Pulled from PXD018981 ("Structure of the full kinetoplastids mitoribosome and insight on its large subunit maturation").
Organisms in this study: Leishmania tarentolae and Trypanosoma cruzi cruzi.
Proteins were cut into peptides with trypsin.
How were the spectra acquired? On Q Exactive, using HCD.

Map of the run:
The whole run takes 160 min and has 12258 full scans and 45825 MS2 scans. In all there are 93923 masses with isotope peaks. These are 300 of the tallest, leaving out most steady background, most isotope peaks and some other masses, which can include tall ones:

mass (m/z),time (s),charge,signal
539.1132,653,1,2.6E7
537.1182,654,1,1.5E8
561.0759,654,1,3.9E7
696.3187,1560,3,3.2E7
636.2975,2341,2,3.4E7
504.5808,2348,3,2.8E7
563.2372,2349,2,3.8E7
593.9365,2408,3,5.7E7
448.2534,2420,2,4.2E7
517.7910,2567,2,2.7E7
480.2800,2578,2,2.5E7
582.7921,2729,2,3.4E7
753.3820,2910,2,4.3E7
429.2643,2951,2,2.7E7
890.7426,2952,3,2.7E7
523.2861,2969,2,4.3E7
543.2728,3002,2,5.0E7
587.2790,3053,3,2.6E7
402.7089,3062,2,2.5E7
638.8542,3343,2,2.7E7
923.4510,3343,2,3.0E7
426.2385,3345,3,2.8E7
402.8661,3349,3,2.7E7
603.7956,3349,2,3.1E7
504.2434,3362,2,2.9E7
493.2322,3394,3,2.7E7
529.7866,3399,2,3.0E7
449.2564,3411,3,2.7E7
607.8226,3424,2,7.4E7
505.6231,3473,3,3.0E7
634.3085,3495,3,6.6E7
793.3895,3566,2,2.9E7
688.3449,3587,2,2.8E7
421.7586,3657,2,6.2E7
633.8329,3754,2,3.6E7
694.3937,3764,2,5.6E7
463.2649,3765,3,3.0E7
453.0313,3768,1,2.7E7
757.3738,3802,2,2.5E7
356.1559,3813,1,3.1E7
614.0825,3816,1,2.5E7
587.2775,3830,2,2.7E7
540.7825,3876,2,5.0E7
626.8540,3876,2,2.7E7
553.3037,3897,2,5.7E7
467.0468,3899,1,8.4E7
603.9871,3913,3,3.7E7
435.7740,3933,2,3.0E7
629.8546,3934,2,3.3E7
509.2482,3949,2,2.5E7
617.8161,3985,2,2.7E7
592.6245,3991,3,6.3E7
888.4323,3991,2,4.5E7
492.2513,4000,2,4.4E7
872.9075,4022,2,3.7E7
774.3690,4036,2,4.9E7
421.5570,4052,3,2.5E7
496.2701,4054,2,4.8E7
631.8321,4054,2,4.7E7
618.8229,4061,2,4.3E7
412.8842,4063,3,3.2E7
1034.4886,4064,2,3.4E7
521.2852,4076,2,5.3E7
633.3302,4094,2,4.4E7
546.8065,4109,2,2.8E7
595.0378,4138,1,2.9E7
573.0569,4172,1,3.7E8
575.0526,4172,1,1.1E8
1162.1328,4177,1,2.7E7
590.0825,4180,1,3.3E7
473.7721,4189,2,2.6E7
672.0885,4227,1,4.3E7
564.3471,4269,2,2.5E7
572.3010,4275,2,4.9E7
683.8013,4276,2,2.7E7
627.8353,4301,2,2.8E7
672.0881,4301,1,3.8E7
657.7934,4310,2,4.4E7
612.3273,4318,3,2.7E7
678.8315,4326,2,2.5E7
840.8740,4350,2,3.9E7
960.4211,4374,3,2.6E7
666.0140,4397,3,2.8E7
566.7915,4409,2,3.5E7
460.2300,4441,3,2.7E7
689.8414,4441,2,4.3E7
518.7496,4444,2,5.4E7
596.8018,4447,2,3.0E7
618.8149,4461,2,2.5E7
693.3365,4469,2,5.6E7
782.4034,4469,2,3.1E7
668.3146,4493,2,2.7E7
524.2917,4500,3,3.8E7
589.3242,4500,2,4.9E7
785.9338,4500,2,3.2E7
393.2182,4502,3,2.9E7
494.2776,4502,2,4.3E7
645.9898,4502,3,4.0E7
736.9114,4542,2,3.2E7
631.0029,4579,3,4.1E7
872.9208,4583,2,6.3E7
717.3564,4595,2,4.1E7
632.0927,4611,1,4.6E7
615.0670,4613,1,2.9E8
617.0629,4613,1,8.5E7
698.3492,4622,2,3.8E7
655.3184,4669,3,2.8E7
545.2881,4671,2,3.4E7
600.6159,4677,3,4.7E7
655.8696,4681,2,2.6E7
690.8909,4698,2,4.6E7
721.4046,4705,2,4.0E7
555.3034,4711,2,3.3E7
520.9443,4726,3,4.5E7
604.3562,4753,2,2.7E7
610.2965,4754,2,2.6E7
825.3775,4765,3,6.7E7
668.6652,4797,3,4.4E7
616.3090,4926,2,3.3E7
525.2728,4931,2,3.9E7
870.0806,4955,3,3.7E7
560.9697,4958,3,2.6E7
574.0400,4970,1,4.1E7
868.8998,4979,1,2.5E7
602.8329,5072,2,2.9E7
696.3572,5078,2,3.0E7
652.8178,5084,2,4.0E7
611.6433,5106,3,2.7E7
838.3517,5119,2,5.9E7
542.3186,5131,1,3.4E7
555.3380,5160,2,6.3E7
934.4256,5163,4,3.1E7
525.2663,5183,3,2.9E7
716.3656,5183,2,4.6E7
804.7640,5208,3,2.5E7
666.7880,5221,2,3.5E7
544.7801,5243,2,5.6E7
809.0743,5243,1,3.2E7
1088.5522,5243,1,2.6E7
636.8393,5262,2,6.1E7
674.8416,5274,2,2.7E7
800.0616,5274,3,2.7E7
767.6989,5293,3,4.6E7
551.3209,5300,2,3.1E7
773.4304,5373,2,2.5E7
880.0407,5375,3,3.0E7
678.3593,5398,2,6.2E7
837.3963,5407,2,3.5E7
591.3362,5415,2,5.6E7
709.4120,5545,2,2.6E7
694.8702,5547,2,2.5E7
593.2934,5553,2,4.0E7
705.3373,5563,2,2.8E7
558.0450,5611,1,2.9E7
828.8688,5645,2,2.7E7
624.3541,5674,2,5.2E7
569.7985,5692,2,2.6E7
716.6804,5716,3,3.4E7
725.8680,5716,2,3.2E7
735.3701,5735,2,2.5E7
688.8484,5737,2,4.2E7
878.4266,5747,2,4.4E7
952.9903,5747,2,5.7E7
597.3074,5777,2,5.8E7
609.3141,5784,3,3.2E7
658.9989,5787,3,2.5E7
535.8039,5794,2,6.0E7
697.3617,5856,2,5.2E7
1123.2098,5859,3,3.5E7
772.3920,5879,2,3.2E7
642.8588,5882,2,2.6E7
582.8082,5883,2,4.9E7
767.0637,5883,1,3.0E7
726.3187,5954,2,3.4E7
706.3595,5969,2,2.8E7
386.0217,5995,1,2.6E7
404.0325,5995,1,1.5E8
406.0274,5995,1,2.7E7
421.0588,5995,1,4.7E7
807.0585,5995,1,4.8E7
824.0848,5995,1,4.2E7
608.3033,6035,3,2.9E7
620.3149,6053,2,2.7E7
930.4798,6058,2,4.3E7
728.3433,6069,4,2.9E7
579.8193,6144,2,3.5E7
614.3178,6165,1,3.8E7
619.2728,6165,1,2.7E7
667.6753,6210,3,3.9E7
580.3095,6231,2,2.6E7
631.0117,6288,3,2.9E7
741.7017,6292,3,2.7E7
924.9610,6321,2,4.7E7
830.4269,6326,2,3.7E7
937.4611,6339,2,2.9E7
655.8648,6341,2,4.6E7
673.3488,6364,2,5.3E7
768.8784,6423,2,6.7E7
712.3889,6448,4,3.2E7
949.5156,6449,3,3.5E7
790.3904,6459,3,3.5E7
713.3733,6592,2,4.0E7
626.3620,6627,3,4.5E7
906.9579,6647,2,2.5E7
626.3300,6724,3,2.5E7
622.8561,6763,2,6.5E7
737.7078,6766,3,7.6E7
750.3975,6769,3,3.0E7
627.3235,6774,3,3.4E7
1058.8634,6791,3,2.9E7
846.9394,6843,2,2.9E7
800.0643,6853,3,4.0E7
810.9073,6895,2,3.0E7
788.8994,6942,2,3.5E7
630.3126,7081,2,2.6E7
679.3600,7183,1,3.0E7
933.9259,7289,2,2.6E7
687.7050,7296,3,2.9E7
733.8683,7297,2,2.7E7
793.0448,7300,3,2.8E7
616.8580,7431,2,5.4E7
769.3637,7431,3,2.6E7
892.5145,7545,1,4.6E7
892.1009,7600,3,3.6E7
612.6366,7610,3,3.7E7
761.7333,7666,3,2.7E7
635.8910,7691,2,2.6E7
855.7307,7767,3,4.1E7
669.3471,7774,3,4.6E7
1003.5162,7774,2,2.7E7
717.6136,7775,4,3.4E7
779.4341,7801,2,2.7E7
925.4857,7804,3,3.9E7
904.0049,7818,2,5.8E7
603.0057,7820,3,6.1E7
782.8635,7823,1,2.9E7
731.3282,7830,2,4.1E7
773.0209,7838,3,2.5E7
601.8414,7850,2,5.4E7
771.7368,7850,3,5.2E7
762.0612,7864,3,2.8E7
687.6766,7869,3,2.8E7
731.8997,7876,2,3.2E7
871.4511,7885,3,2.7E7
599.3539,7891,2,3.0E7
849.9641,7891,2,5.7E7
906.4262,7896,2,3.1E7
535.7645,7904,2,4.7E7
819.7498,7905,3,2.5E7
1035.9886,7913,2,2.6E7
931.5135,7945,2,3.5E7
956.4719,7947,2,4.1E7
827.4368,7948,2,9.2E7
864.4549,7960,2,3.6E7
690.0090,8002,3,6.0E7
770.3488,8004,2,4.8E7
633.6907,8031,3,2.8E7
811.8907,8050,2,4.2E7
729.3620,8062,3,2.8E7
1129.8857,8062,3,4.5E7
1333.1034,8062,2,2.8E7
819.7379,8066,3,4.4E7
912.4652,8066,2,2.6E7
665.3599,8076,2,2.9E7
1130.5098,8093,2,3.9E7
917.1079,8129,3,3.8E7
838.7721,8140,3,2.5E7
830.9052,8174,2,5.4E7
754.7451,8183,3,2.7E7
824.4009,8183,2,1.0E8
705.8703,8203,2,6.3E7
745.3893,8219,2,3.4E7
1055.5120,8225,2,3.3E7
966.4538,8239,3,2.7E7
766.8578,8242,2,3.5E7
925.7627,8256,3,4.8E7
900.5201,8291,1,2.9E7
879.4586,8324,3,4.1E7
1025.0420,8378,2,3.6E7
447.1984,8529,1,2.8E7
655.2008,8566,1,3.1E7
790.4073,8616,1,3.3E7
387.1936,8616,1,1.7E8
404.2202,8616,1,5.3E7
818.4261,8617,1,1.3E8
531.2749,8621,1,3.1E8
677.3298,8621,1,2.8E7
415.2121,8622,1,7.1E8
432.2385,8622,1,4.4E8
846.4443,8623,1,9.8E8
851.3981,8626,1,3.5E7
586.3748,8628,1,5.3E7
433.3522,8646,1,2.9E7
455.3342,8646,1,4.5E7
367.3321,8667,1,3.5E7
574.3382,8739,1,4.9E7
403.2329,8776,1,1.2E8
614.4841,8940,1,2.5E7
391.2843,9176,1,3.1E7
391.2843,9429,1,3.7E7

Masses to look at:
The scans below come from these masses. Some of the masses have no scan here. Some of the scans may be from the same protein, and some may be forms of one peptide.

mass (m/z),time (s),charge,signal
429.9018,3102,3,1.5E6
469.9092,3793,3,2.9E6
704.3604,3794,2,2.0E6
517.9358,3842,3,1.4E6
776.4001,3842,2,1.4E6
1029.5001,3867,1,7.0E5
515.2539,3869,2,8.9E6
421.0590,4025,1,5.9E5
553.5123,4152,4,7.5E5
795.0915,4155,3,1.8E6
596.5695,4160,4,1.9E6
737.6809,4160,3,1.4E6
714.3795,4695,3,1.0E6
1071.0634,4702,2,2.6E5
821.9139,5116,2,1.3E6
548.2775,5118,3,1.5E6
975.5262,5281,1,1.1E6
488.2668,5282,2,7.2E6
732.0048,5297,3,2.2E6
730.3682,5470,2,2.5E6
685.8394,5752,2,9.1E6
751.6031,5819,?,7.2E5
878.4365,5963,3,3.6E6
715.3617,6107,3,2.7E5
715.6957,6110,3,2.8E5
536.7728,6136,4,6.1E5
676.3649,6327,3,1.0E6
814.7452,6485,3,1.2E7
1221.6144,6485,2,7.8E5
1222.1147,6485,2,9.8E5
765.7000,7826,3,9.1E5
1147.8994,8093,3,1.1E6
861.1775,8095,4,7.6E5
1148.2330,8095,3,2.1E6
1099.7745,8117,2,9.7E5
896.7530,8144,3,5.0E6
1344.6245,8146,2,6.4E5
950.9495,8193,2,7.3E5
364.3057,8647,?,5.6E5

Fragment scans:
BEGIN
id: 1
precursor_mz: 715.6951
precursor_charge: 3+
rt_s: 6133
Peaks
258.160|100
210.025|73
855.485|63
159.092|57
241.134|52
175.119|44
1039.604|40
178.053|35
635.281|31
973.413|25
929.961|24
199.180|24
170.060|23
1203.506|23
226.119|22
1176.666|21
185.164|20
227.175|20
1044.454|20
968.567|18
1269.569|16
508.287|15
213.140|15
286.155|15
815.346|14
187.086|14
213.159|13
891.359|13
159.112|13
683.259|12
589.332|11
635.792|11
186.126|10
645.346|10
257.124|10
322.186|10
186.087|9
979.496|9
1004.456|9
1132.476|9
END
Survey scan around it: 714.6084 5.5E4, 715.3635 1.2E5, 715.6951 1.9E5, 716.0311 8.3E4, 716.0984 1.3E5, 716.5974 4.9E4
Annotation:
- 175.119: y1
- 322.186: y2
- 508.287: y4
- 645.346: y5
- 855.485: y7
- 968.567: y8
- 1039.604: y9
- 1176.666: y10
- 929.961: y16++
- 979.496: y17++
- 286.155: b2
- 258.160: a2
- 159.092: immonium W
Sequence: WVDSVEDHHALPLHSVFR with an M+1 precursor (very high)
From: Uncharacterized protein (LtaPh_0200400, A0A640K8F8)

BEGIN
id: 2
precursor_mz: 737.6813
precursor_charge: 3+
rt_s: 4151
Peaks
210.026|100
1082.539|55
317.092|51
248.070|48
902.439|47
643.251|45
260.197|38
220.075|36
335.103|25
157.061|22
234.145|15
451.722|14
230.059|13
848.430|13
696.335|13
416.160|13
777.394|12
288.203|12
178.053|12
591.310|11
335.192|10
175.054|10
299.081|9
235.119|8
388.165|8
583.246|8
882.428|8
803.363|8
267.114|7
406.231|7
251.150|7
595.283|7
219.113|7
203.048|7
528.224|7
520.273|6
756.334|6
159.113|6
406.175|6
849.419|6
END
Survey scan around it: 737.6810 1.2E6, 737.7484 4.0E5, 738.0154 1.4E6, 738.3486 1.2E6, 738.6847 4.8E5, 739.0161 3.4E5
Annotation:
- 234.145: y2
- 335.192: y3
- 406.231: y4
- 520.273: y5
- 591.310: y6
- 777.394: y7
- 848.430: y8
- 1082.539: y10
- 248.070: b2
- 335.103: b3
- 230.059: b2-H2O
- 317.092: b3-H2O
- 416.160: b4-H2O
- 220.075: a2
- 235.119: internal PH
- 251.150: internal HL
Sequence: C[+57.0215]SSVTSQEHLPHAWANATSK (very high)
From: Uncharacterized protein (LtaPh_0200400, A0A640K8F8)

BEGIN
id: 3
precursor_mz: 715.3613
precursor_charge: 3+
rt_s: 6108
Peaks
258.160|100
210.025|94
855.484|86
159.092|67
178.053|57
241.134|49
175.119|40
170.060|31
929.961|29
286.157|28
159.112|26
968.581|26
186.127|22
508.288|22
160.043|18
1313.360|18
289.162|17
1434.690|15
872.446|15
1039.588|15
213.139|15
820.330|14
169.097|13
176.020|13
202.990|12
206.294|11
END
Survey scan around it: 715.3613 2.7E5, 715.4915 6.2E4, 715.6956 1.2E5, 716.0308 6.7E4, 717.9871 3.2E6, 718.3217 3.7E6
Annotation:
- 175.119: y1
- 508.288: y4
- 855.484: y7
- 968.581: y8
- 1039.588: y9
- 872.446: y15++
- 929.961: y16++
- 286.157: b2
- 258.160: a2
- 159.092: immonium W
Sequence: WVDSVEDHHALPLHSVFR (high)
From: Uncharacterized protein (LtaPh_0200400, A0A640K8F8)

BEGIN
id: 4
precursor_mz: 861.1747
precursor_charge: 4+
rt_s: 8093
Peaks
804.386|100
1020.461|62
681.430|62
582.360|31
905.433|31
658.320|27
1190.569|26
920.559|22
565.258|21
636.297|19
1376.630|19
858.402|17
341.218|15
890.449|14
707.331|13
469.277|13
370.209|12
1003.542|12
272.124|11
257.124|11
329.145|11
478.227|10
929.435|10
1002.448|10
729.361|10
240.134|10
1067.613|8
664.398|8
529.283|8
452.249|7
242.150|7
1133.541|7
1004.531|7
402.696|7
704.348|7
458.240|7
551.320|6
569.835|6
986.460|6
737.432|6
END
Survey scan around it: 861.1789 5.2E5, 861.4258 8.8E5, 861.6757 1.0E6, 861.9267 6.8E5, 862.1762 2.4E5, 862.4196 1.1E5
Annotation:
- 478.227: y4
- 565.258: y5
- 636.297: y6
- 707.331: y7
- 804.386: y8
- 402.696: y8++
- 905.433: y9
- 1020.461: y10
- 1133.541: y11
- 1190.569: y12
- 1376.630: y14
- 341.218: b3
- 469.277: b4
- 582.360: b5
- 681.430: b6
- 920.559: b9
- 1002.448: y10-H2O
- 452.249: b4-NH3
- 664.398: b6-NH3
- 240.134: internal PAA
- 242.150: internal LQ
- 257.124: internal QQ
- 272.124: internal AAE
- 329.145: internal AEQ
- 370.209: internal LQQ
- 458.240: internal PAAFA
Sequence: VLQQLVPAAFAAEAEAGAAEQGEGIDTPAASSSER (high)
From: Uncharacterized protein (LtaPh_0200400, A0A640K8F8)

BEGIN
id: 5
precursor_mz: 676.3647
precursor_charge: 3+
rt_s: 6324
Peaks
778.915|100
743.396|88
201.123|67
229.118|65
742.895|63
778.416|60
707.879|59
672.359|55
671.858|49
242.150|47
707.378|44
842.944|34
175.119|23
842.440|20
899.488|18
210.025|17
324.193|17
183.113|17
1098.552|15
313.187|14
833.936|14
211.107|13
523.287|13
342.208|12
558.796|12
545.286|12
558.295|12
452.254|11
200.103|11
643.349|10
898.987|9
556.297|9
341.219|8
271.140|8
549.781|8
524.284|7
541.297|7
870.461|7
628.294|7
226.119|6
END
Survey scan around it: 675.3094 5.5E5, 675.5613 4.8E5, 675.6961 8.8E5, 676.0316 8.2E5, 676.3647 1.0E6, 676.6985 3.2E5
Annotation:
- 175.119: y1
- 545.286: y4
- 558.295: y9++
- 643.349: y11++
- 671.858: y12++
- 707.378: y13++
- 742.895: y14++
- 778.416: y15++
- 842.440: y16++
- 898.987: y17++
- 229.118: b2
- 541.297: b5
- 870.461: y7-NH3
- 1098.552: y9-NH3
- 549.781: y9-NH3++
- 833.936: y16-NH3++
- 211.107: b2-H2O
- 324.193: b3-H2O
- 452.254: b4-H2O
- 523.287: b5-H2O
- 201.123: a2
- 200.103: internal QA
- 242.150: internal LQ
- 271.140: internal QAA
- 313.187: internal LQA
- 341.219: internal VLQ
- 558.796: y9++ isotope
- 672.359: y12++ isotope
- 707.879: y13++ isotope
- 743.396: y14++ isotope
- 778.915: y15++ isotope
- 842.944: y16++ isotope
- 899.488: y17++ isotope
Sequence: EVLQAAAGGLPMSVRPIC[+57.0215]R with an M+2 precursor (very high)
From: Uncharacterized protein (LtaPh_0200400, A0A640K8F8)

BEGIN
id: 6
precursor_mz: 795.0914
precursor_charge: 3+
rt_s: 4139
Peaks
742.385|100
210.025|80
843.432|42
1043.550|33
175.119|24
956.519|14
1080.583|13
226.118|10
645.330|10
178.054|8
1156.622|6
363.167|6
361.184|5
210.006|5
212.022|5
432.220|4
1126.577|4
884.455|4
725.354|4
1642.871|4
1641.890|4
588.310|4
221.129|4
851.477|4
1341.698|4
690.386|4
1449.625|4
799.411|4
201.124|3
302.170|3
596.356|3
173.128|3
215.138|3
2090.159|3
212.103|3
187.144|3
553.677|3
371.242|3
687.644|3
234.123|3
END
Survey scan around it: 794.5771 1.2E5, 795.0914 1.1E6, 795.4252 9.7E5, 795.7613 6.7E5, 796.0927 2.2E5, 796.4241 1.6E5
Annotation:
- 175.119: y1
- 361.184: y3
- 432.220: y4
- 588.310: y6
- 645.330: y7
- 742.385: y8
- 843.432: y9
- 956.519: y10
- 1043.550: y11
- 1156.622: y12
- 371.242: b4
- 596.356: b6
- 851.477: b9
- 1126.577: b12
- 1641.890: b17
- 725.354: y8-NH3
- 226.118: b3-NH3
- 173.128: internal LS-CO
- 187.144: internal TL-CO
- 201.124: internal LS
- 212.103: internal PGG
- 215.138: internal TL
- 302.170: internal STL
Sequence: GGKKPQPSASTSTLSLTPGGVAADR (very high)
From: Uncharacterized protein (LtaPh_0200400, A0A640K8F8)

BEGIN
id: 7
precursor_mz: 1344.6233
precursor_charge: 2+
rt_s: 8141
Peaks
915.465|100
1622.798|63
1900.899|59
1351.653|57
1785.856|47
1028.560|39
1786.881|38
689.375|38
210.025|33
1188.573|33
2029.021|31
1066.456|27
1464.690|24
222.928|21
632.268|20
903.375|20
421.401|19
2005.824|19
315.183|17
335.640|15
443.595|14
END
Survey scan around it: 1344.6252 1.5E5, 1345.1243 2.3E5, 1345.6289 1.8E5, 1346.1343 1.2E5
Annotation:
- 689.375: y5
- 915.465: y7
- 1028.560: y8
- 1188.573: y9
- 1351.653: y10
- 1622.798: y13
- 1785.856: y14
- 1900.899: y15
- 2029.021: y16
- 903.375: b8
- 1066.456: b9
- 315.183: internal WK
Sequence: VDGDSWKDYGTLYC[+57.0215]LPESLQWR (high)
From: Uncharacterized protein (LtaPh_0200400, A0A640K8F8)

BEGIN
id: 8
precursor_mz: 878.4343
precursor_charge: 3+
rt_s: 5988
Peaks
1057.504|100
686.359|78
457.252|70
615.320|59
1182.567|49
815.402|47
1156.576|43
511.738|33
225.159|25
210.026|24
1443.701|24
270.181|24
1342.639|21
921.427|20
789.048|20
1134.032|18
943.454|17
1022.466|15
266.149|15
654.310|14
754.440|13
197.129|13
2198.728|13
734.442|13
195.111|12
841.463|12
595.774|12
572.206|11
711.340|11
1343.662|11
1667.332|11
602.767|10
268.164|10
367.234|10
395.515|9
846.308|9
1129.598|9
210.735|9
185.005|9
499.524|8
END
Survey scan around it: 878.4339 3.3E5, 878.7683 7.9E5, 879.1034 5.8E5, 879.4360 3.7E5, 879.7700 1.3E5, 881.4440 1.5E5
Annotation:
- 457.252: y5
- 615.320: y7
- 686.359: y8
- 815.402: y9
- 943.454: y10
- 1057.504: y11
- 1156.576: y12
- 1342.639: y13
- 1443.701: y14
- 1134.032: y22++
- 1182.567: y23++
- 270.181: b3
- 367.234: b4
- 195.111: internal PP
- 197.129: internal VP
- 266.149: internal PPA
- 268.164: internal AVP
Sequence: VAVPPALGC[+57.0215]STHTWVNQEAGTPGGAR (high)
From: Uncharacterized protein (LtaPh_0200400, A0A640K8F8)

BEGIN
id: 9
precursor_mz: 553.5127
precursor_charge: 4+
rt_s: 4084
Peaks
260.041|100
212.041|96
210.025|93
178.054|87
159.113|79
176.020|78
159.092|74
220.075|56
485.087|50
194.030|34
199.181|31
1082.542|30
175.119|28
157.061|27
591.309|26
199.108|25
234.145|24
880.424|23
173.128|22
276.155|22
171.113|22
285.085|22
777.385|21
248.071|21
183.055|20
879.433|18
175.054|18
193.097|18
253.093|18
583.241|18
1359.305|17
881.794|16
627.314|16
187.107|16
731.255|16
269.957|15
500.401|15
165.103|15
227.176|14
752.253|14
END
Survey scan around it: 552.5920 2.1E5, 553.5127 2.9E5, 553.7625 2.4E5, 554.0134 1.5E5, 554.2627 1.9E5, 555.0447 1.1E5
Same neutral mass as scan 2, at another charge. Shared peaks include that scan's b2, y2, y6, y7 and y10.
Annotation:
- 234.145: y2
- 591.309: y6
- 777.385: y7
- 1082.542: y10
- 248.071: b2
- 159.092: y3-H2O++
- 880.424: y16-H2O++
- 220.075: a2
Sequence: C[+57.0215]SSVTSQEHLPHAWANATSK (high)
From: Uncharacterized protein (LtaPh_0200400, A0A640K8F8)

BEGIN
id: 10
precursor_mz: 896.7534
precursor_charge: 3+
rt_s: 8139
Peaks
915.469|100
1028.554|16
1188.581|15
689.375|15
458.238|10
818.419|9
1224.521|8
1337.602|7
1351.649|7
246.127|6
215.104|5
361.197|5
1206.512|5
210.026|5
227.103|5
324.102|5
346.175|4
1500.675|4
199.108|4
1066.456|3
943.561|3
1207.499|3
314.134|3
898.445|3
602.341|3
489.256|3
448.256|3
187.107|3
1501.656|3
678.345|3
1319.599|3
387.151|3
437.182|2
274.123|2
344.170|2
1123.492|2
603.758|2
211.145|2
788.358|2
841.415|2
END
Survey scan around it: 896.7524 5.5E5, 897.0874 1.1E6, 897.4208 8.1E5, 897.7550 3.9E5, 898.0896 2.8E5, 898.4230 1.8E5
The same neutral mass as scan 7, in a different charge state and at about the same time. The peaks in common include that scan's b9, y5, y7, y8, y9 and y10.
Annotation:
- 361.197: y2
- 489.256: y3
- 602.341: y4
- 689.375: y5
- 818.419: y6
- 915.469: y7
- 458.238: y7++
- 1028.554: y8
- 1188.581: y9
- 1351.649: y10
- 215.104: b2
- 387.151: b4
- 788.358: b7
- 1066.456: b9
- 1224.521: b11
- 1337.602: b12
- 1500.675: b13
- 344.170: y2-NH3
- 898.445: y7-NH3
- 1206.512: b11-H2O
- 1207.499: b11-NH3
- 603.758: b11-H2O++
- 1319.599: b12-H2O
- 187.107: a2
- 199.108: internal PE-CO
- 211.145: internal LP
- 227.103: internal PE
- 246.127: internal C[+57.0215]L-CO
- 274.123: internal C[+57.0215]L
- 314.134: internal PES
- 324.102: internal YC[+57.0215]
Sequence: VDGDSWKDYGTLYC[+57.0215]LPESLQWR (very high)
From: Uncharacterized protein (LtaPh_0200400, A0A640K8F8)

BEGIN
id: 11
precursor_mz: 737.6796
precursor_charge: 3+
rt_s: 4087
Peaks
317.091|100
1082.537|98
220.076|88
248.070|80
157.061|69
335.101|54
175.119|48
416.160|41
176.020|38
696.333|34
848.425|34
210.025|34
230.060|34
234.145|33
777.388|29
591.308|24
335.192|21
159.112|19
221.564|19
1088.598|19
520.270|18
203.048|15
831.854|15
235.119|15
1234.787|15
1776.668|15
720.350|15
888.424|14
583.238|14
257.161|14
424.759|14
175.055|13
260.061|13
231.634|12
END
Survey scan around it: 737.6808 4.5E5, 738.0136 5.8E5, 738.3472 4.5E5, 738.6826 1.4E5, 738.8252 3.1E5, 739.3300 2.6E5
The same neutral mass as scan 9, at another charge and at about the same time. Shared peaks include scan 9's b2, y2, y6, y7 and y10.
Annotation:
- 234.145: y2
- 335.192: y3
- 520.270: y5
- 591.308: y6
- 777.388: y7
- 848.425: y8
- 1082.537: y10
- 248.070: b2
- 335.101: b3
- 230.060: b2-H2O
- 317.091: b3-H2O
- 416.160: b4-H2O
- 220.076: a2
- 235.119: internal PH
Sequence: C[+57.0215]SSVTSQEHLPHAWANATSK (high)
From: Uncharacterized protein (LtaPh_0200400, A0A640K8F8)

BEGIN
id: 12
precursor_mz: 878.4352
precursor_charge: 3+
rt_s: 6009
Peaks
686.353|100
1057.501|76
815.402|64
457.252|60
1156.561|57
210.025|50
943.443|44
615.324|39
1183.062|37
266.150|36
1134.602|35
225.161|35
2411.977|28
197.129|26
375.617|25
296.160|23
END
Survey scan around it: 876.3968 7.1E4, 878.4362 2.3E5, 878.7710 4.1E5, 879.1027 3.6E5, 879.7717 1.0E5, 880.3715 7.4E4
Same precursor as scan 8 and at about the same time. Recurring here: that scan's y5, y7, y8, y9, y10, y11 and y12.
Annotation:
- 457.252: y5
- 615.324: y7
- 686.353: y8
- 815.402: y9
- 943.443: y10
- 1057.501: y11
- 1156.561: y12
- 197.129: internal VP
- 266.150: internal PPA
Sequence: VAVPPALGC[+57.0215]STHTWVNQEAGTPGGAR (high)
From: Uncharacterized protein (LtaPh_0200400, A0A640K8F8)

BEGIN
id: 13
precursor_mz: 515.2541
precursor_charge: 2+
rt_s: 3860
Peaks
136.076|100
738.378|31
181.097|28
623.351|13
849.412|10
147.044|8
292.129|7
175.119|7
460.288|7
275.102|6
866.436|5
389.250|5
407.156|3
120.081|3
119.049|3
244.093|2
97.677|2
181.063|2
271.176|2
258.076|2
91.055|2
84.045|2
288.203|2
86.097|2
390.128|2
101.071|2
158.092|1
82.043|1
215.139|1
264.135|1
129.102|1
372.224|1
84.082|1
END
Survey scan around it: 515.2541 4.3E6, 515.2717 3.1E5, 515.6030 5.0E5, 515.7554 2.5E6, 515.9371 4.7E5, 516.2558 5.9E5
Annotation:
- 175.119: y1
- 288.203: y2
- 389.250: y3
- 460.288: y4
- 623.351: y5
- 738.378: y6
- 866.436: y7
- 292.129: b2
- 407.156: b3
- 158.092: y1-NH3
- 271.176: y2-NH3
- 372.224: y3-NH3
- 849.412: y7-NH3
- 275.102: b2-NH3
- 390.128: b3-NH3
- 264.135: a2
- 215.139: internal TL
- 244.093: internal QD
- 84.045: immonium Q-NH3
- 86.097: immonium L/I
- 101.071: immonium Q
- 136.076: immonium Y
Sequence: YQDYATLR (very high)
From: Uncharacterized protein (LtaPh_0200400, A0A640K8F8)

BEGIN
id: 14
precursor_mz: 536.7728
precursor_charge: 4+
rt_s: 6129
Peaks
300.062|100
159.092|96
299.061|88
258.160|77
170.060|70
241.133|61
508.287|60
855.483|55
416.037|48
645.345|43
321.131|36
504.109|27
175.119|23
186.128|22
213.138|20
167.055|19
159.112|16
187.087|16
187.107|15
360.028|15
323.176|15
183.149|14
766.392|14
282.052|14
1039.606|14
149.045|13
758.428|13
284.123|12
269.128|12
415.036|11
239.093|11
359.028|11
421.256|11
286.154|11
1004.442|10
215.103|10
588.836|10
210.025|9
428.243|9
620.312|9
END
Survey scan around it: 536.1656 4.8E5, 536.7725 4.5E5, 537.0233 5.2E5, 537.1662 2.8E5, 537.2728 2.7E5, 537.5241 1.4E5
Same neutral mass as scan 3, at another charge and at about the same time. Recurring here: that scan's b2, y1, y4, y7 and y9.
Annotation:
- 175.119: y1
- 421.256: y3
- 508.287: y4
- 645.345: y5
- 323.176: y5++
- 758.428: y6
- 855.483: y7
- 428.243: y7++
- 1039.606: y9
- 588.836: y10++
- 620.312: y16+++
- 286.154: b2
- 258.160: a2
- 159.092: immonium W
Sequence: WVDSVEDHHALPLHSVFR (very high)
From: Uncharacterized protein (LtaPh_0200400, A0A640K8F8)

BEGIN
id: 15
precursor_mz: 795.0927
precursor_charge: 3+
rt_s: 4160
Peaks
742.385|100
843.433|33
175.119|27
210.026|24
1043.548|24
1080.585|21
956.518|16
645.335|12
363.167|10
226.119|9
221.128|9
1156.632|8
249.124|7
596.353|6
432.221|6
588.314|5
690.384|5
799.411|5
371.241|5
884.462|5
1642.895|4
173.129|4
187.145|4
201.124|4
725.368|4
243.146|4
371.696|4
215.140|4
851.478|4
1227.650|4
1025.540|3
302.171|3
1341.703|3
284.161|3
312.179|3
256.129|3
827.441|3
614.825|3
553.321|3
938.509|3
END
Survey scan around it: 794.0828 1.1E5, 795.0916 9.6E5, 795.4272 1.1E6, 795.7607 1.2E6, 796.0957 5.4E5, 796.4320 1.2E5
The same precursor as scan 6 and at about the same time. The peaks in common include that scan's y4, y6, y7, y8, y9, y10, y11 and y12.
Annotation:
- 175.119: y1
- 432.221: y4
- 588.314: y6
- 645.335: y7
- 742.385: y8
- 371.696: y8++
- 843.433: y9
- 956.518: y10
- 1043.548: y11
- 1156.632: y12
- 243.146: b3
- 371.241: b4
- 596.353: b6
- 851.478: b9
- 938.509: b10
- 1025.540: y11-H2O
- 226.119: b3-NH3
- 173.129: internal LS-CO
- 187.145: internal TL-CO
- 201.124: internal LS
- 215.140: internal TL
- 256.129: internal PSA
- 284.161: internal STL-H2O
- 302.171: internal STL
Sequence: GGKKPQPSASTSTLSLTPGGVAADR (very high)
From: Uncharacterized protein (LtaPh_0200400, A0A640K8F8)

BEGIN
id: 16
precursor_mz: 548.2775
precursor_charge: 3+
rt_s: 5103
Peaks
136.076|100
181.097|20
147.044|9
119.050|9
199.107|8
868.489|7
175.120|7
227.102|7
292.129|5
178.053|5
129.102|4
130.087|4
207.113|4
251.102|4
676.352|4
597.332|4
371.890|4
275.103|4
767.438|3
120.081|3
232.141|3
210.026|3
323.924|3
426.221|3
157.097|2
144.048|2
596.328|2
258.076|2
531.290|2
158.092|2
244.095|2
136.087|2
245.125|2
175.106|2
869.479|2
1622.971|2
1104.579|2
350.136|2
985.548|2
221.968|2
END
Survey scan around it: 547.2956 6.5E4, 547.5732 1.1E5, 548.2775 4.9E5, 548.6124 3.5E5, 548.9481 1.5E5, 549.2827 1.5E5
Annotation:
- 175.120: y1
- 676.352: y11++
- 292.129: b2
- 158.092: y1-NH3
- 245.125: y2-NH3
- 985.548: y8-NH3
- 275.103: b2-NH3
- 244.095: internal QD
- 350.136: internal DYA
- 136.076: immonium Y
Sequence: YQDYATLRELQSR (low)
From: Uncharacterized protein (LtaPh_0200400, A0A640K8F8), if the peptide is right

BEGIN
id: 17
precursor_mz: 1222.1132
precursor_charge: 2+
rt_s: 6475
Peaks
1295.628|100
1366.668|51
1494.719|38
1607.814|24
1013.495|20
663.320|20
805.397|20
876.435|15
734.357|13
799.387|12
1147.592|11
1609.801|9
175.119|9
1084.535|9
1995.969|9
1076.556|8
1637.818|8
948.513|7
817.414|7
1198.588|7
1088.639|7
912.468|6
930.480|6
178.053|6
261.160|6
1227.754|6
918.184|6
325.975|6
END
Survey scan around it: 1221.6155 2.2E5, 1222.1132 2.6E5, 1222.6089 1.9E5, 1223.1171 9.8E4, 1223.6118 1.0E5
Annotation:
- 175.119: y1
- 663.320: y6
- 734.357: y7
- 805.397: y8
- 876.435: y9
- 1013.495: y10
- 1084.535: y11
- 1198.588: y12
- 1295.628: y13
- 1366.668: y14
- 1494.719: y15
- 1607.814: y16
- 1995.969: y20
- 261.160: b2
- 948.513: b9
- 1076.556: b10
- 1147.592: b11
- 1637.818: b16
- 817.414: b8-H2O
- 930.480: b9-H2O
Sequence: FLEGTSSLLQAPNAHAAAGASC[+57.0215]LR with an M+1 precursor (very high)
From: Uncharacterized protein (LtaPh_0200400, A0A640K8F8)

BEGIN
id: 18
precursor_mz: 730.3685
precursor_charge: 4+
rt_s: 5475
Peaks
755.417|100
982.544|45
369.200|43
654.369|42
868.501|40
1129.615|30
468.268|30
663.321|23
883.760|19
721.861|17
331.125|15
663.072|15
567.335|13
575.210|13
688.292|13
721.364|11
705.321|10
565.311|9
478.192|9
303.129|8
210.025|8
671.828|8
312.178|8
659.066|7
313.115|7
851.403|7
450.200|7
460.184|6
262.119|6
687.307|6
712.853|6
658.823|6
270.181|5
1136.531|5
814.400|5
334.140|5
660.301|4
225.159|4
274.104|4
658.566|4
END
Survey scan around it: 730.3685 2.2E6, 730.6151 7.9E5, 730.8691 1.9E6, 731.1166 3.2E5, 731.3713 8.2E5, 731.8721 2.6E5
Annotation:
- 671.828: y13++
- 721.364: y14++
- 814.400: y15++
- 851.403: y24+++
- 883.760: y25+++
- 663.072: y25++++
- 270.181: b3
- 663.321: y13-NH3++
- 712.853: y14-NH3++
- 721.861: y14++ isotope
Sequence: VAVPPALGC[+57.0215]STHTWVNQEAGTPGGARER (low)
From: Uncharacterized protein (LtaPh_0200400, A0A640K8F8), if the peptide is right
Probably co-isolated: GSGEFNLTSVVGHR [z=2] - y2 312.178, b4 331.125, y3 369.200, y4 468.268, b5 478.192, y5 567.335, y6 654.369, b7 705.321, y7 755.417, y8 868.501, y9 982.544, y10 1129.615

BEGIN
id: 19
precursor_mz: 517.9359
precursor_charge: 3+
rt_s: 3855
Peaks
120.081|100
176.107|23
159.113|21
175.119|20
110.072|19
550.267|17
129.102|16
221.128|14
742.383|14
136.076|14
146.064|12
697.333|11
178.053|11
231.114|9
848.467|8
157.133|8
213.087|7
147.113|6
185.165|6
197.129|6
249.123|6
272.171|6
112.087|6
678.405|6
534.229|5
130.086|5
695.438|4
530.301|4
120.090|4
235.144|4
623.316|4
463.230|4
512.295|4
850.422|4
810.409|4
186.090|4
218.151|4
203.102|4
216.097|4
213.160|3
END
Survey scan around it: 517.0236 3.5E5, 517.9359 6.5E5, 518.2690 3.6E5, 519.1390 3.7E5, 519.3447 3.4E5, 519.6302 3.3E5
Annotation:
- 147.113: y1
- 218.151: y2
- 463.230: y4
- 550.267: y5
- 697.333: y6
- 810.409: y7
- 530.301: b5
- 742.383: b7
- 129.102: y1-H2O
- 130.086: y1-NH3
- 512.295: b5-H2O
- 112.087: immonium R-NH3
- 120.081: immonium F
Sequence: KRASSPDLFSMNAK (very high)
From: Uncharacterized protein (LtaPh_0200400, A0A640K8F8)

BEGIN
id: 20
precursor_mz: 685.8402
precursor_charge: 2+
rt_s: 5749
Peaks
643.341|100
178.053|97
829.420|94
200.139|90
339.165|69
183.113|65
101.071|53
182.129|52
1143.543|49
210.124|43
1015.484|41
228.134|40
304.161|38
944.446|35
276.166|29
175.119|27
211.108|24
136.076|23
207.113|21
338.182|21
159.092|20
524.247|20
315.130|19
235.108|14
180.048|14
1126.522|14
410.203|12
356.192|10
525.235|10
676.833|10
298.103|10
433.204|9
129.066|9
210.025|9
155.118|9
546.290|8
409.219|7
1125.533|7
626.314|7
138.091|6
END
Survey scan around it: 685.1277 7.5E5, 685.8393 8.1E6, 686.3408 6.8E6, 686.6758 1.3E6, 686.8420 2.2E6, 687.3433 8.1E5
Annotation:
- 175.119: y1
- 304.161: y2
- 433.204: y3
- 546.290: y4
- 643.341: y5
- 829.420: y6
- 944.446: y7
- 1015.484: y8
- 1143.543: y9
- 228.134: b2
- 356.192: b3
- 626.314: y5-NH3
- 1125.533: y9-H2O
- 1126.522: y9-NH3
- 210.124: b2-H2O
- 211.108: b2-NH3
- 338.182: b3-H2O
- 339.165: b3-NH3
- 409.219: b4-H2O
- 410.203: b4-NH3
- 524.247: b5-H2O
- 525.235: b5-NH3
- 101.071: a1
- 200.139: a2
- 676.833: p-H2O++
- 315.130: internal QAD
- 159.092: immonium W
Sequence: QVQADWPLEER (very high)
From: Uncharacterized protein (LtaPh_0200400, A0A640K8F8)

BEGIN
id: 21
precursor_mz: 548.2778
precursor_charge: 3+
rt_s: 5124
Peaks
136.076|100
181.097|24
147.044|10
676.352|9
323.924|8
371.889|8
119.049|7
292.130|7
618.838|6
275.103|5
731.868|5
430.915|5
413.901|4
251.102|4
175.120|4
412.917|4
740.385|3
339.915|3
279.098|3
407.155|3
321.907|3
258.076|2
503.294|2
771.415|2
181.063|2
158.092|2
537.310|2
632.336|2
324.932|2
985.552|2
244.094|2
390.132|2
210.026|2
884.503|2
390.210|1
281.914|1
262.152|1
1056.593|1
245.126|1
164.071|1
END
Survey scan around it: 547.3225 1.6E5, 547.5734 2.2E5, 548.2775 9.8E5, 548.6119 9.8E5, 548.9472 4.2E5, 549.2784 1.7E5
Compared with scan 13, the neutral mass is about 613.32 Da heavier. Shared peaks include scan 13's b2, b3 and y1.
Annotation:
- 175.120: y1
- 262.152: y2
- 390.210: y3
- 503.294: y4
- 632.336: y5
- 537.310: y9++
- 618.838: y10++
- 676.352: y11++
- 740.385: y12++
- 292.130: b2
- 407.155: b3
- 158.092: y1-NH3
- 245.126: y2-NH3
- 771.415: y6-NH3
- 884.503: y7-NH3
- 985.552: y8-NH3
- 731.868: y12-NH3++
- 275.103: b2-NH3
- 390.132: b3-NH3
- 244.094: internal QD
- 251.102: internal DY-CO
- 279.098: internal DY
- 136.076: immonium Y
Sequence: YQDYATLRELQSR (very high)
From: Uncharacterized protein (LtaPh_0200400, A0A640K8F8)

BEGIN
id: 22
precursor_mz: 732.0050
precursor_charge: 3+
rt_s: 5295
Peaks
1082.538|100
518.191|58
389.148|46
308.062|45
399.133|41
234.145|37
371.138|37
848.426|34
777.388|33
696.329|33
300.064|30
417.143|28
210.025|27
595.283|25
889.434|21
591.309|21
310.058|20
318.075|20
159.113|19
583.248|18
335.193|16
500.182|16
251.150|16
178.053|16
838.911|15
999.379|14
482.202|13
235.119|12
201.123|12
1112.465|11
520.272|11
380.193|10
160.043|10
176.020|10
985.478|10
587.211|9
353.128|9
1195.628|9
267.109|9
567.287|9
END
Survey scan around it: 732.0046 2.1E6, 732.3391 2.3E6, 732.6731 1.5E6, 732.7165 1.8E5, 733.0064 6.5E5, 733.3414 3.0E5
Relative to scan 11, the neutral mass is about 17.02 Da lighter. Shared peaks include that scan's y2, y3, y5, y6, y7, y8 and y10. Moved by the same mass: that scan's b3 to 318.075.
Annotation:
- 234.145: y2
- 335.193: y3
- 520.272: y5
- 591.309: y6
- 777.388: y7
- 848.426: y8
- 985.478: y9
- 1082.538: y10
- 1195.628: y11
- 838.911: y15++
- 889.434: y16++
- 318.075: b3
- 417.143: b4
- 518.191: b5
- 999.379: b9
- 1112.465: b10
- 380.193: y7-H2O++
- 300.064: b3-H2O
- 399.133: b4-H2O
- 500.182: b5-H2O
- 587.211: b6-H2O
- 389.148: a4
- 201.123: internal VT
- 235.119: internal PH
- 251.150: internal HL
- 267.109: internal EH
- 482.202: internal SQEH
Sequence: C[+39.9949]SSVTSQEHLPHAWANATSK (moderate)
From: Uncharacterized protein (LtaPh_0200400, A0A640K8F8), if the peptide is right

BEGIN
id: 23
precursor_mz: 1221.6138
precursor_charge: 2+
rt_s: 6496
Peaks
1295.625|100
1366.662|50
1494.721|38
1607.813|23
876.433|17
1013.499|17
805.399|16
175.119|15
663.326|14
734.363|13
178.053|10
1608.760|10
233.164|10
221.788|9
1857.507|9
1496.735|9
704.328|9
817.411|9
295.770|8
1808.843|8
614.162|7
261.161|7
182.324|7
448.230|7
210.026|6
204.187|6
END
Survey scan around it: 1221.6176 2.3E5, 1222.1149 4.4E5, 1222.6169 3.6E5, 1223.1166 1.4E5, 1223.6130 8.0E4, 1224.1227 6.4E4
Annotation:
- 175.119: y1
- 448.230: y3
- 663.326: y6
- 734.363: y7
- 805.399: y8
- 876.433: y9
- 1013.499: y10
- 1295.625: y13
- 1366.662: y14
- 1494.721: y15
- 1607.813: y16
- 261.161: b2
- 704.328: b7-H2O
- 817.411: b8-H2O
- 233.164: a2
Sequence: FLEGTSSLLQAPNAHAAAGASC[+57.0215]LR (very high)
From: Uncharacterized protein (LtaPh_0200400, A0A640K8F8)

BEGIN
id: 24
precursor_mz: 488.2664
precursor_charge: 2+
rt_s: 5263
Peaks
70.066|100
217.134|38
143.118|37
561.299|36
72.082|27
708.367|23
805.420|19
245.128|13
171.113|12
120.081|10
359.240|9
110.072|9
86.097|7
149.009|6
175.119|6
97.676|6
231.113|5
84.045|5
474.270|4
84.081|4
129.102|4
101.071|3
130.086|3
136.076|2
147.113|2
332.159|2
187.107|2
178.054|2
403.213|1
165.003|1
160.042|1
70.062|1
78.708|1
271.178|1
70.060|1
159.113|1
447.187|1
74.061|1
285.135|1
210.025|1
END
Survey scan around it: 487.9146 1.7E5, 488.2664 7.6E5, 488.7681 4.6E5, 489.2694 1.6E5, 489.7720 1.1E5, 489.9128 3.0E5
Annotation:
- 175.119: y1
- 359.240: y3
- 474.270: y4
- 561.299: y5
- 708.367: y6
- 805.420: y7
- 403.213: y7++
- 171.113: b2
- 271.178: y2-NH3
- 143.118: a2
- 217.134: internal PF-CO
- 245.128: internal PF
- 332.159: internal PFS
- 447.187: internal PFSD
- 70.066: immonium P
- 72.082: immonium V
- 86.097: immonium L/I
- 120.081: immonium F
Sequence: AVPFSDALR (very high)
From: Uncharacterized protein (LtaPh_0200400, A0A640K8F8)

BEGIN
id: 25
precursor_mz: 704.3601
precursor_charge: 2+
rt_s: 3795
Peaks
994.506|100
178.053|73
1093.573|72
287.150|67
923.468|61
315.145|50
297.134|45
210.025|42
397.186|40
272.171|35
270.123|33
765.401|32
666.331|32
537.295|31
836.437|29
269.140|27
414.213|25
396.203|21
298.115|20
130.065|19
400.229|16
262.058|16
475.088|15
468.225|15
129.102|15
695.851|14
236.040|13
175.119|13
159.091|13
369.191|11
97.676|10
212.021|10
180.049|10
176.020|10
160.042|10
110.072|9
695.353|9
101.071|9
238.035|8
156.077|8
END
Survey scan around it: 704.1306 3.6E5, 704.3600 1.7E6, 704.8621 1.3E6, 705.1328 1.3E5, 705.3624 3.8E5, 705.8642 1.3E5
Annotation:
- 175.119: y1
- 272.171: y2
- 400.229: y3
- 666.331: y5
- 765.401: y6
- 836.437: y7
- 923.468: y8
- 994.506: y9
- 1093.573: y10
- 315.145: b2
- 414.213: b3
- 297.134: b2-H2O
- 298.115: b2-NH3
- 396.203: b3-H2O
- 397.186: b3-NH3
- 468.225: b4-NH3
- 101.071: a1
- 287.150: a2
- 695.353: p-H2O++
- 695.851: p-NH3++
- 110.072: immonium H
- 159.091: immonium W
Sequence: QWVASAVEHQPR (very high)
From: Uncharacterized protein (LtaPh_0200400, A0A640K8F8)

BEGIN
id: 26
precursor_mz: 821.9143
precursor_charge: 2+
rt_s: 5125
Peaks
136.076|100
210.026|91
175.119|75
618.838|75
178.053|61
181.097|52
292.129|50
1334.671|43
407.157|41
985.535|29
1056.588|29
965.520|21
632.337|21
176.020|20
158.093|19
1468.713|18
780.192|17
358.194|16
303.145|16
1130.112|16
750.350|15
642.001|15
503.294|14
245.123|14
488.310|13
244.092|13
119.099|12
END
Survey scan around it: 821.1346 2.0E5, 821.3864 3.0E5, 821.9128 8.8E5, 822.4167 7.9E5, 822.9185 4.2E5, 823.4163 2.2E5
Same neutral mass as scan 21, at another charge and at about the same time. Recurring here: that scan's b2, b3, y1, y4, y5 and y10++.
Annotation:
- 175.119: y1
- 503.294: y4
- 632.337: y5
- 618.838: y10++
- 292.129: b2
- 407.157: b3
- 1468.713: b12
- 158.093: y1-NH3
- 245.123: y2-NH3
- 985.535: y8-NH3
- 1056.588: y9-NH3
- 1334.671: y11-NH3
- 244.092: internal QD
- 136.076: immonium Y
Sequence: YQDYATLRELQSR (high)
From: Uncharacterized protein (LtaPh_0200400, A0A640K8F8)

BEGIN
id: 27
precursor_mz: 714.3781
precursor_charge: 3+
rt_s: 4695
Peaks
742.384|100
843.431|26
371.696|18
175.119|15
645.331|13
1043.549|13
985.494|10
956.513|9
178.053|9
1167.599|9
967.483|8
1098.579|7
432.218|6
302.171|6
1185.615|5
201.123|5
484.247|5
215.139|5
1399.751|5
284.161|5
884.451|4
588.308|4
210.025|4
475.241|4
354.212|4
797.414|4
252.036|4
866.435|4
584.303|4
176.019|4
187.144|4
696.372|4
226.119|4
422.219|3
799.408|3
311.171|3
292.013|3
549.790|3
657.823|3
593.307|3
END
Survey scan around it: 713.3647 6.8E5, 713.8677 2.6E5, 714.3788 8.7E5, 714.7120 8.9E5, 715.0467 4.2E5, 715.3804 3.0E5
Relative to scan 6, the neutral mass is about 242.14 Da lighter. Recurring here: that scan's y1, y4, y6, y7, y8, y9, y10 and y11. Shifted by that mass: that scan's b6 to 354.212 (b3 here), b12 to 884.451 (b9 here), b17 to 1399.751 (b14 here).
Annotation:
- 175.119: y1
- 432.218: y4
- 588.308: y6
- 645.331: y7
- 742.384: y8
- 371.696: y8++
- 843.431: y9
- 422.219: y9++
- 956.513: y10
- 1043.549: y11
- 354.212: b3
- 696.372: b7
- 797.414: b8
- 884.451: b9
- 985.494: b10
- 1098.579: b11
- 549.790: b11++
- 1185.615: b12
- 593.307: b12++
- 1399.751: b14
- 866.435: b9-H2O
- 967.483: b10-H2O
- 484.247: b10-H2O++
- 1167.599: b12-H2O
- 584.303: b12-H2O++
- 187.144: internal TL-CO
- 201.123: internal LS
- 215.139: internal TL
- 226.119: internal PQ
- 284.161: internal STL-H2O
- 302.171: internal STL
- 311.171: internal PGGV
Sequence: KPQPSASTSTLSLTPGGVAADR (very high)
From: Uncharacterized protein (LtaPh_0200400, A0A640K8F8)

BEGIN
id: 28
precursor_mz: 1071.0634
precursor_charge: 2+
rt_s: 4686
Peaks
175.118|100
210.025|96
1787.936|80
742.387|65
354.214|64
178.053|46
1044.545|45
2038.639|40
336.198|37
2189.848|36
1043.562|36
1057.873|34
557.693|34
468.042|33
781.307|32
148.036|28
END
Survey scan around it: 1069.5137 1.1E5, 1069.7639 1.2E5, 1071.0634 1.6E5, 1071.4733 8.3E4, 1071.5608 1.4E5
Same neutral mass as scan 27, in a different charge state and at about the same time. Recurring here: that scan's b3, y1, y8 and y11.
Annotation:
- 175.118: y1
- 742.387: y8
- 1043.562: y11
- 1787.936: y19
- 354.214: b3
- 336.198: b3-H2O
Sequence: KPQPSASTSTLSLTPGGVAADR (low)
From: Uncharacterized protein (LtaPh_0200400, A0A640K8F8), if the peptide is right

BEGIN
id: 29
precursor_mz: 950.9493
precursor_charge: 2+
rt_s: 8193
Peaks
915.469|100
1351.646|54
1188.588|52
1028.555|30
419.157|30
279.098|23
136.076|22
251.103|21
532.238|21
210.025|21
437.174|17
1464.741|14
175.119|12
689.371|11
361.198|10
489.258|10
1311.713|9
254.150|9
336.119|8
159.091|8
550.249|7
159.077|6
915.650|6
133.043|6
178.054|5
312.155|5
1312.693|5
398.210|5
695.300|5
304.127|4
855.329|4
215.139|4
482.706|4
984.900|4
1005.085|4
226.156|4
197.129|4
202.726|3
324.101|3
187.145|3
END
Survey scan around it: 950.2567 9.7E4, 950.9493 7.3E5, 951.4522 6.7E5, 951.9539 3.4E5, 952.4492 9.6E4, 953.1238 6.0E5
Against scan 7, the neutral mass is about 787.35 Da lighter. Recurring here: that scan's y5, y7, y8, y9 and y10.
Annotation:
- 175.119: y1
- 361.198: y2
- 489.258: y3
- 689.371: y5
- 915.469: y7
- 1028.555: y8
- 1188.588: y9
- 1351.646: y10
- 1464.741: y11
- 279.098: b2
- 336.119: b3
- 550.249: b5
- 419.157: b4-H2O
- 532.238: b5-H2O
- 695.300: b6-H2O
- 855.329: b7-H2O
- 251.103: a2
- 159.077: internal GT
- 187.145: internal TL-CO
- 197.129: internal TL-H2O
- 215.139: internal TL
- 324.101: internal YC[+57.0215]
- 133.043: immonium C(cam)
- 136.076: immonium Y
- 159.091: immonium W
Sequence: DYGTLYC[+57.0215]LPESLQWR (very high)
From: Uncharacterized protein (LtaPh_0200400, A0A640K8F8)

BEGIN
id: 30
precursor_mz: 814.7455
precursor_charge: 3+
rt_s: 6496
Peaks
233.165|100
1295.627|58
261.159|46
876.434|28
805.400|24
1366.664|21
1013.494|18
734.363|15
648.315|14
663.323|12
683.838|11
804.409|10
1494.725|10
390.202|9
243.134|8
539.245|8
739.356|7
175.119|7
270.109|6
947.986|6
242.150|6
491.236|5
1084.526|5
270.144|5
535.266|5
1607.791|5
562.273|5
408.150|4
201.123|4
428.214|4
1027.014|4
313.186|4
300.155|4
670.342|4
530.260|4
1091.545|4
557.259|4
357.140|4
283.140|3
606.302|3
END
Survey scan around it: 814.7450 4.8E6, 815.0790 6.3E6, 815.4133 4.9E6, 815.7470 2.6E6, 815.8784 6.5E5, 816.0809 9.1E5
Same neutral mass as scan 23, in a different charge state and at about the same time. The peaks in common include that scan's y7, y8, y9, y10, y13, y14, y15 and y16.
Annotation:
- 175.119: y1
- 535.266: y4
- 606.302: y5
- 663.323: y6
- 734.363: y7
- 805.400: y8
- 876.434: y9
- 1013.494: y10
- 1084.526: y11
- 1295.627: y13
- 648.315: y13++
- 1366.664: y14
- 683.838: y14++
- 1494.725: y15
- 1607.791: y16
- 804.409: y16++
- 947.986: y19++
- 1027.014: y21++
- 1091.545: y22++
- 261.159: b2
- 390.202: b3
- 739.356: y15-NH3++
- 530.260: b5-H2O
- 233.165: a2
- 201.123: internal SL
- 242.150: internal LQ
- 243.134: internal LE
- 283.140: internal APN
- 300.155: internal LEG
- 313.186: internal LQA
- 491.236: internal PNAHA
- 562.273: internal PNAHAA
Sequence: FLEGTSSLLQAPNAHAAAGASC[+57.0215]LR (very high)
From: Uncharacterized protein (LtaPh_0200400, A0A640K8F8)

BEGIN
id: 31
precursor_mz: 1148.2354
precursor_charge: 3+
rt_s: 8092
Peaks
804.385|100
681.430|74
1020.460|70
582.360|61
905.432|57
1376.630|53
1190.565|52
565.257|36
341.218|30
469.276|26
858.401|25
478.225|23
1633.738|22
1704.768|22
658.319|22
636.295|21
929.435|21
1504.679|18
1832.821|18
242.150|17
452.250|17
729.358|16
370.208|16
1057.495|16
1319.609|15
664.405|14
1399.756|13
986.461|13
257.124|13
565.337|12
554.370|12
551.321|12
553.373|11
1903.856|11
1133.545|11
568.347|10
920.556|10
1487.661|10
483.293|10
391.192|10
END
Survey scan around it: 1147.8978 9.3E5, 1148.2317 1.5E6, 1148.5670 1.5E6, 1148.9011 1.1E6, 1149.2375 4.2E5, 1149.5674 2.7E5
Annotation:
- 391.192: y3
- 478.225: y4
- 565.257: y5
- 636.295: y6
- 804.385: y8
- 905.432: y9
- 1020.460: y10
- 1133.545: y11
- 1190.565: y12
- 1319.609: y13
- 1376.630: y14
- 1504.679: y15
- 1633.738: y16
- 1704.768: y17
- 1832.821: y19
- 1903.856: y20
- 341.218: b3
- 469.276: b4
- 582.360: b5
- 681.430: b6
- 920.556: b9
- 1487.661: y15-NH3
- 452.250: b4-NH3
- 565.337: b5-NH3
- 664.405: b6-NH3
- 554.370: a5
- 242.150: internal LQ
- 257.124: internal QQ
- 370.208: internal LQQ
- 483.293: internal LQQL
Sequence: VLQQLVPAAFAAEAEAGAAEQGEGIDTPAASSSER with an M+1 precursor (very high)
From: Uncharacterized protein (LtaPh_0200400, A0A640K8F8)

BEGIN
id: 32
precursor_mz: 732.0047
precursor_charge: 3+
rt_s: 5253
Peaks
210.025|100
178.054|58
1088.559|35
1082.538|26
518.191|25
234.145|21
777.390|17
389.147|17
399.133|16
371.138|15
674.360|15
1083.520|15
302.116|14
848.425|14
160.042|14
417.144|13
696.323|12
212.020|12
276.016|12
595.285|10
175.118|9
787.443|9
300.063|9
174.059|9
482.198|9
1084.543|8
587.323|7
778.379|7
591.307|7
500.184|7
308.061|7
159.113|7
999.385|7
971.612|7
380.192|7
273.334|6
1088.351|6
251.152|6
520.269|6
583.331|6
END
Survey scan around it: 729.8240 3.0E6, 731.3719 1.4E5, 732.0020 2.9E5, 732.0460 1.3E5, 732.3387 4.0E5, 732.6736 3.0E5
Annotation:
- 234.145: y2
- 520.269: y5
- 591.307: y6
- 777.390: y7
- 848.425: y8
- 1082.538: y10
- 417.144: b4
- 518.191: b5
- 999.385: b9
- 380.192: y7-H2O++
- 300.063: b3-H2O
- 399.133: b4-H2O
- 500.184: b5-H2O
- 389.147: a4
- 482.198: internal SQEH
Sequence: C[+39.9949]SSVTSQEHLPHAWANATSK (low)
From: Uncharacterized protein (LtaPh_0200400, A0A640K8F8), if the peptide is right

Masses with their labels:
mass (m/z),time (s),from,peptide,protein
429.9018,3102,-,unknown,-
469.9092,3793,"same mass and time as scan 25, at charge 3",QWVASAVEHQPR,Uncharacterized protein (A0A640K8F8)
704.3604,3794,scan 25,QWVASAVEHQPR,Uncharacterized protein (A0A640K8F8)
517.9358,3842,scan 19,KRASSPDLFSMNAK,Uncharacterized protein (A0A640K8F8)
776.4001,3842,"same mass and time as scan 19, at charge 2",KRASSPDLFSMNAK,Uncharacterized protein (A0A640K8F8)
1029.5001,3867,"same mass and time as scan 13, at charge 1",YQDYATLR,Uncharacterized protein (A0A640K8F8)
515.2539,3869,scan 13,YQDYATLR,Uncharacterized protein (A0A640K8F8)
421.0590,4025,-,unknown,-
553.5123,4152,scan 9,C[+57.0215]SSVTSQEHLPHAWANATSK,Uncharacterized protein (A0A640K8F8)
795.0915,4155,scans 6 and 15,GGKKPQPSASTSTLSLTPGGVAADR,Uncharacterized protein (A0A640K8F8)
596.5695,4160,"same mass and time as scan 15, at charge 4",GGKKPQPSASTSTLSLTPGGVAADR,Uncharacterized protein (A0A640K8F8)
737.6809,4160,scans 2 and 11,C[+57.0215]SSVTSQEHLPHAWANATSK,Uncharacterized protein (A0A640K8F8)
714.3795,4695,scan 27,KPQPSASTSTLSLTPGGVAADR,Uncharacterized protein (A0A640K8F8)
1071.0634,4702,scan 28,KPQPSASTSTLSLTPGGVAADR (uncertain),"Uncharacterized protein (A0A640K8F8), if the peptide is right"
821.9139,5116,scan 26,YQDYATLRELQSR,Uncharacterized protein (A0A640K8F8)
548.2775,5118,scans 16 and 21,YQDYATLRELQSR,Uncharacterized protein (A0A640K8F8)
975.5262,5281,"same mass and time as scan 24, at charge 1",AVPFSDALR,Uncharacterized protein (A0A640K8F8)
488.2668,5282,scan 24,AVPFSDALR,Uncharacterized protein (A0A640K8F8)
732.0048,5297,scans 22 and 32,C[+39.9949]SSVTSQEHLPHAWANATSK (uncertain),"Uncharacterized protein (A0A640K8F8), if the peptide is right"
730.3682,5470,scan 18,VAVPPALGC[+57.0215]STHTWVNQEAGTPGGARER (uncertain),"Uncharacterized protein (A0A640K8F8), if the peptide is right"
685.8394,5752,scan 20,QVQADWPLEER,Uncharacterized protein (A0A640K8F8)
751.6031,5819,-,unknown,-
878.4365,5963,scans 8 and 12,VAVPPALGC[+57.0215]STHTWVNQEAGTPGGAR,Uncharacterized protein (A0A640K8F8)
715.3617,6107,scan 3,WVDSVEDHHALPLHSVFR,Uncharacterized protein (A0A640K8F8)
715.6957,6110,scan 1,WVDSVEDHHALPLHSVFR with an M+1 precursor,Uncharacterized protein (A0A640K8F8)
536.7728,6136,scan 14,WVDSVEDHHALPLHSVFR,Uncharacterized protein (A0A640K8F8)
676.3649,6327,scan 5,EVLQAAAGGLPMSVRPIC[+57.0215]R with an M+2 precursor,Uncharacterized protein (A0A640K8F8)
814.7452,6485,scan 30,FLEGTSSLLQAPNAHAAAGASC[+57.0215]LR,Uncharacterized protein (A0A640K8F8)
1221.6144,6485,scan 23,FLEGTSSLLQAPNAHAAAGASC[+57.0215]LR,Uncharacterized protein (A0A640K8F8)
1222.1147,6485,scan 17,FLEGTSSLLQAPNAHAAAGASC[+57.0215]LR with an M+1 precursor,Uncharacterized protein (A0A640K8F8)
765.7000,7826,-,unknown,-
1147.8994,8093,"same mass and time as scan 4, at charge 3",VLQQLVPAAFAAEAEAGAAEQGEGIDTPAASSSER,Uncharacterized protein (A0A640K8F8)
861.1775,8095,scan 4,VLQQLVPAAFAAEAEAGAAEQGEGIDTPAASSSER,Uncharacterized protein (A0A640K8F8)
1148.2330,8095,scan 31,VLQQLVPAAFAAEAEAGAAEQGEGIDTPAASSSER with an M+1 precursor,Uncharacterized protein (A0A640K8F8)
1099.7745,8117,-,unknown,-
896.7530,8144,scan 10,VDGDSWKDYGTLYC[+57.0215]LPESLQWR,Uncharacterized protein (A0A640K8F8)
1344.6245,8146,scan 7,VDGDSWKDYGTLYC[+57.0215]LPESLQWR,Uncharacterized protein (A0A640K8F8)
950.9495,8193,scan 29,DYGTLYC[+57.0215]LPESLQWR,Uncharacterized protein (A0A640K8F8)
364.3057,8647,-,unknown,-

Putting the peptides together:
- Scans 1, 2, 3, 4, 5, 6, 7, 8, 9, 10, 11, 12, 13, 14, 15, 17, 19, 20, 21, 23, 24, 25, 26, 27, 29, 30 and 31: 16 peptides of Uncharacterized protein (LtaPh_0200400, A0A640K8F8). These scans cover residues 736-747, 799-850, 853-934, 965-999, 1013-1030 and 1036-1084 of its 1102 residues. Scans 16, 18, 22, 28 and 32 may belong here too.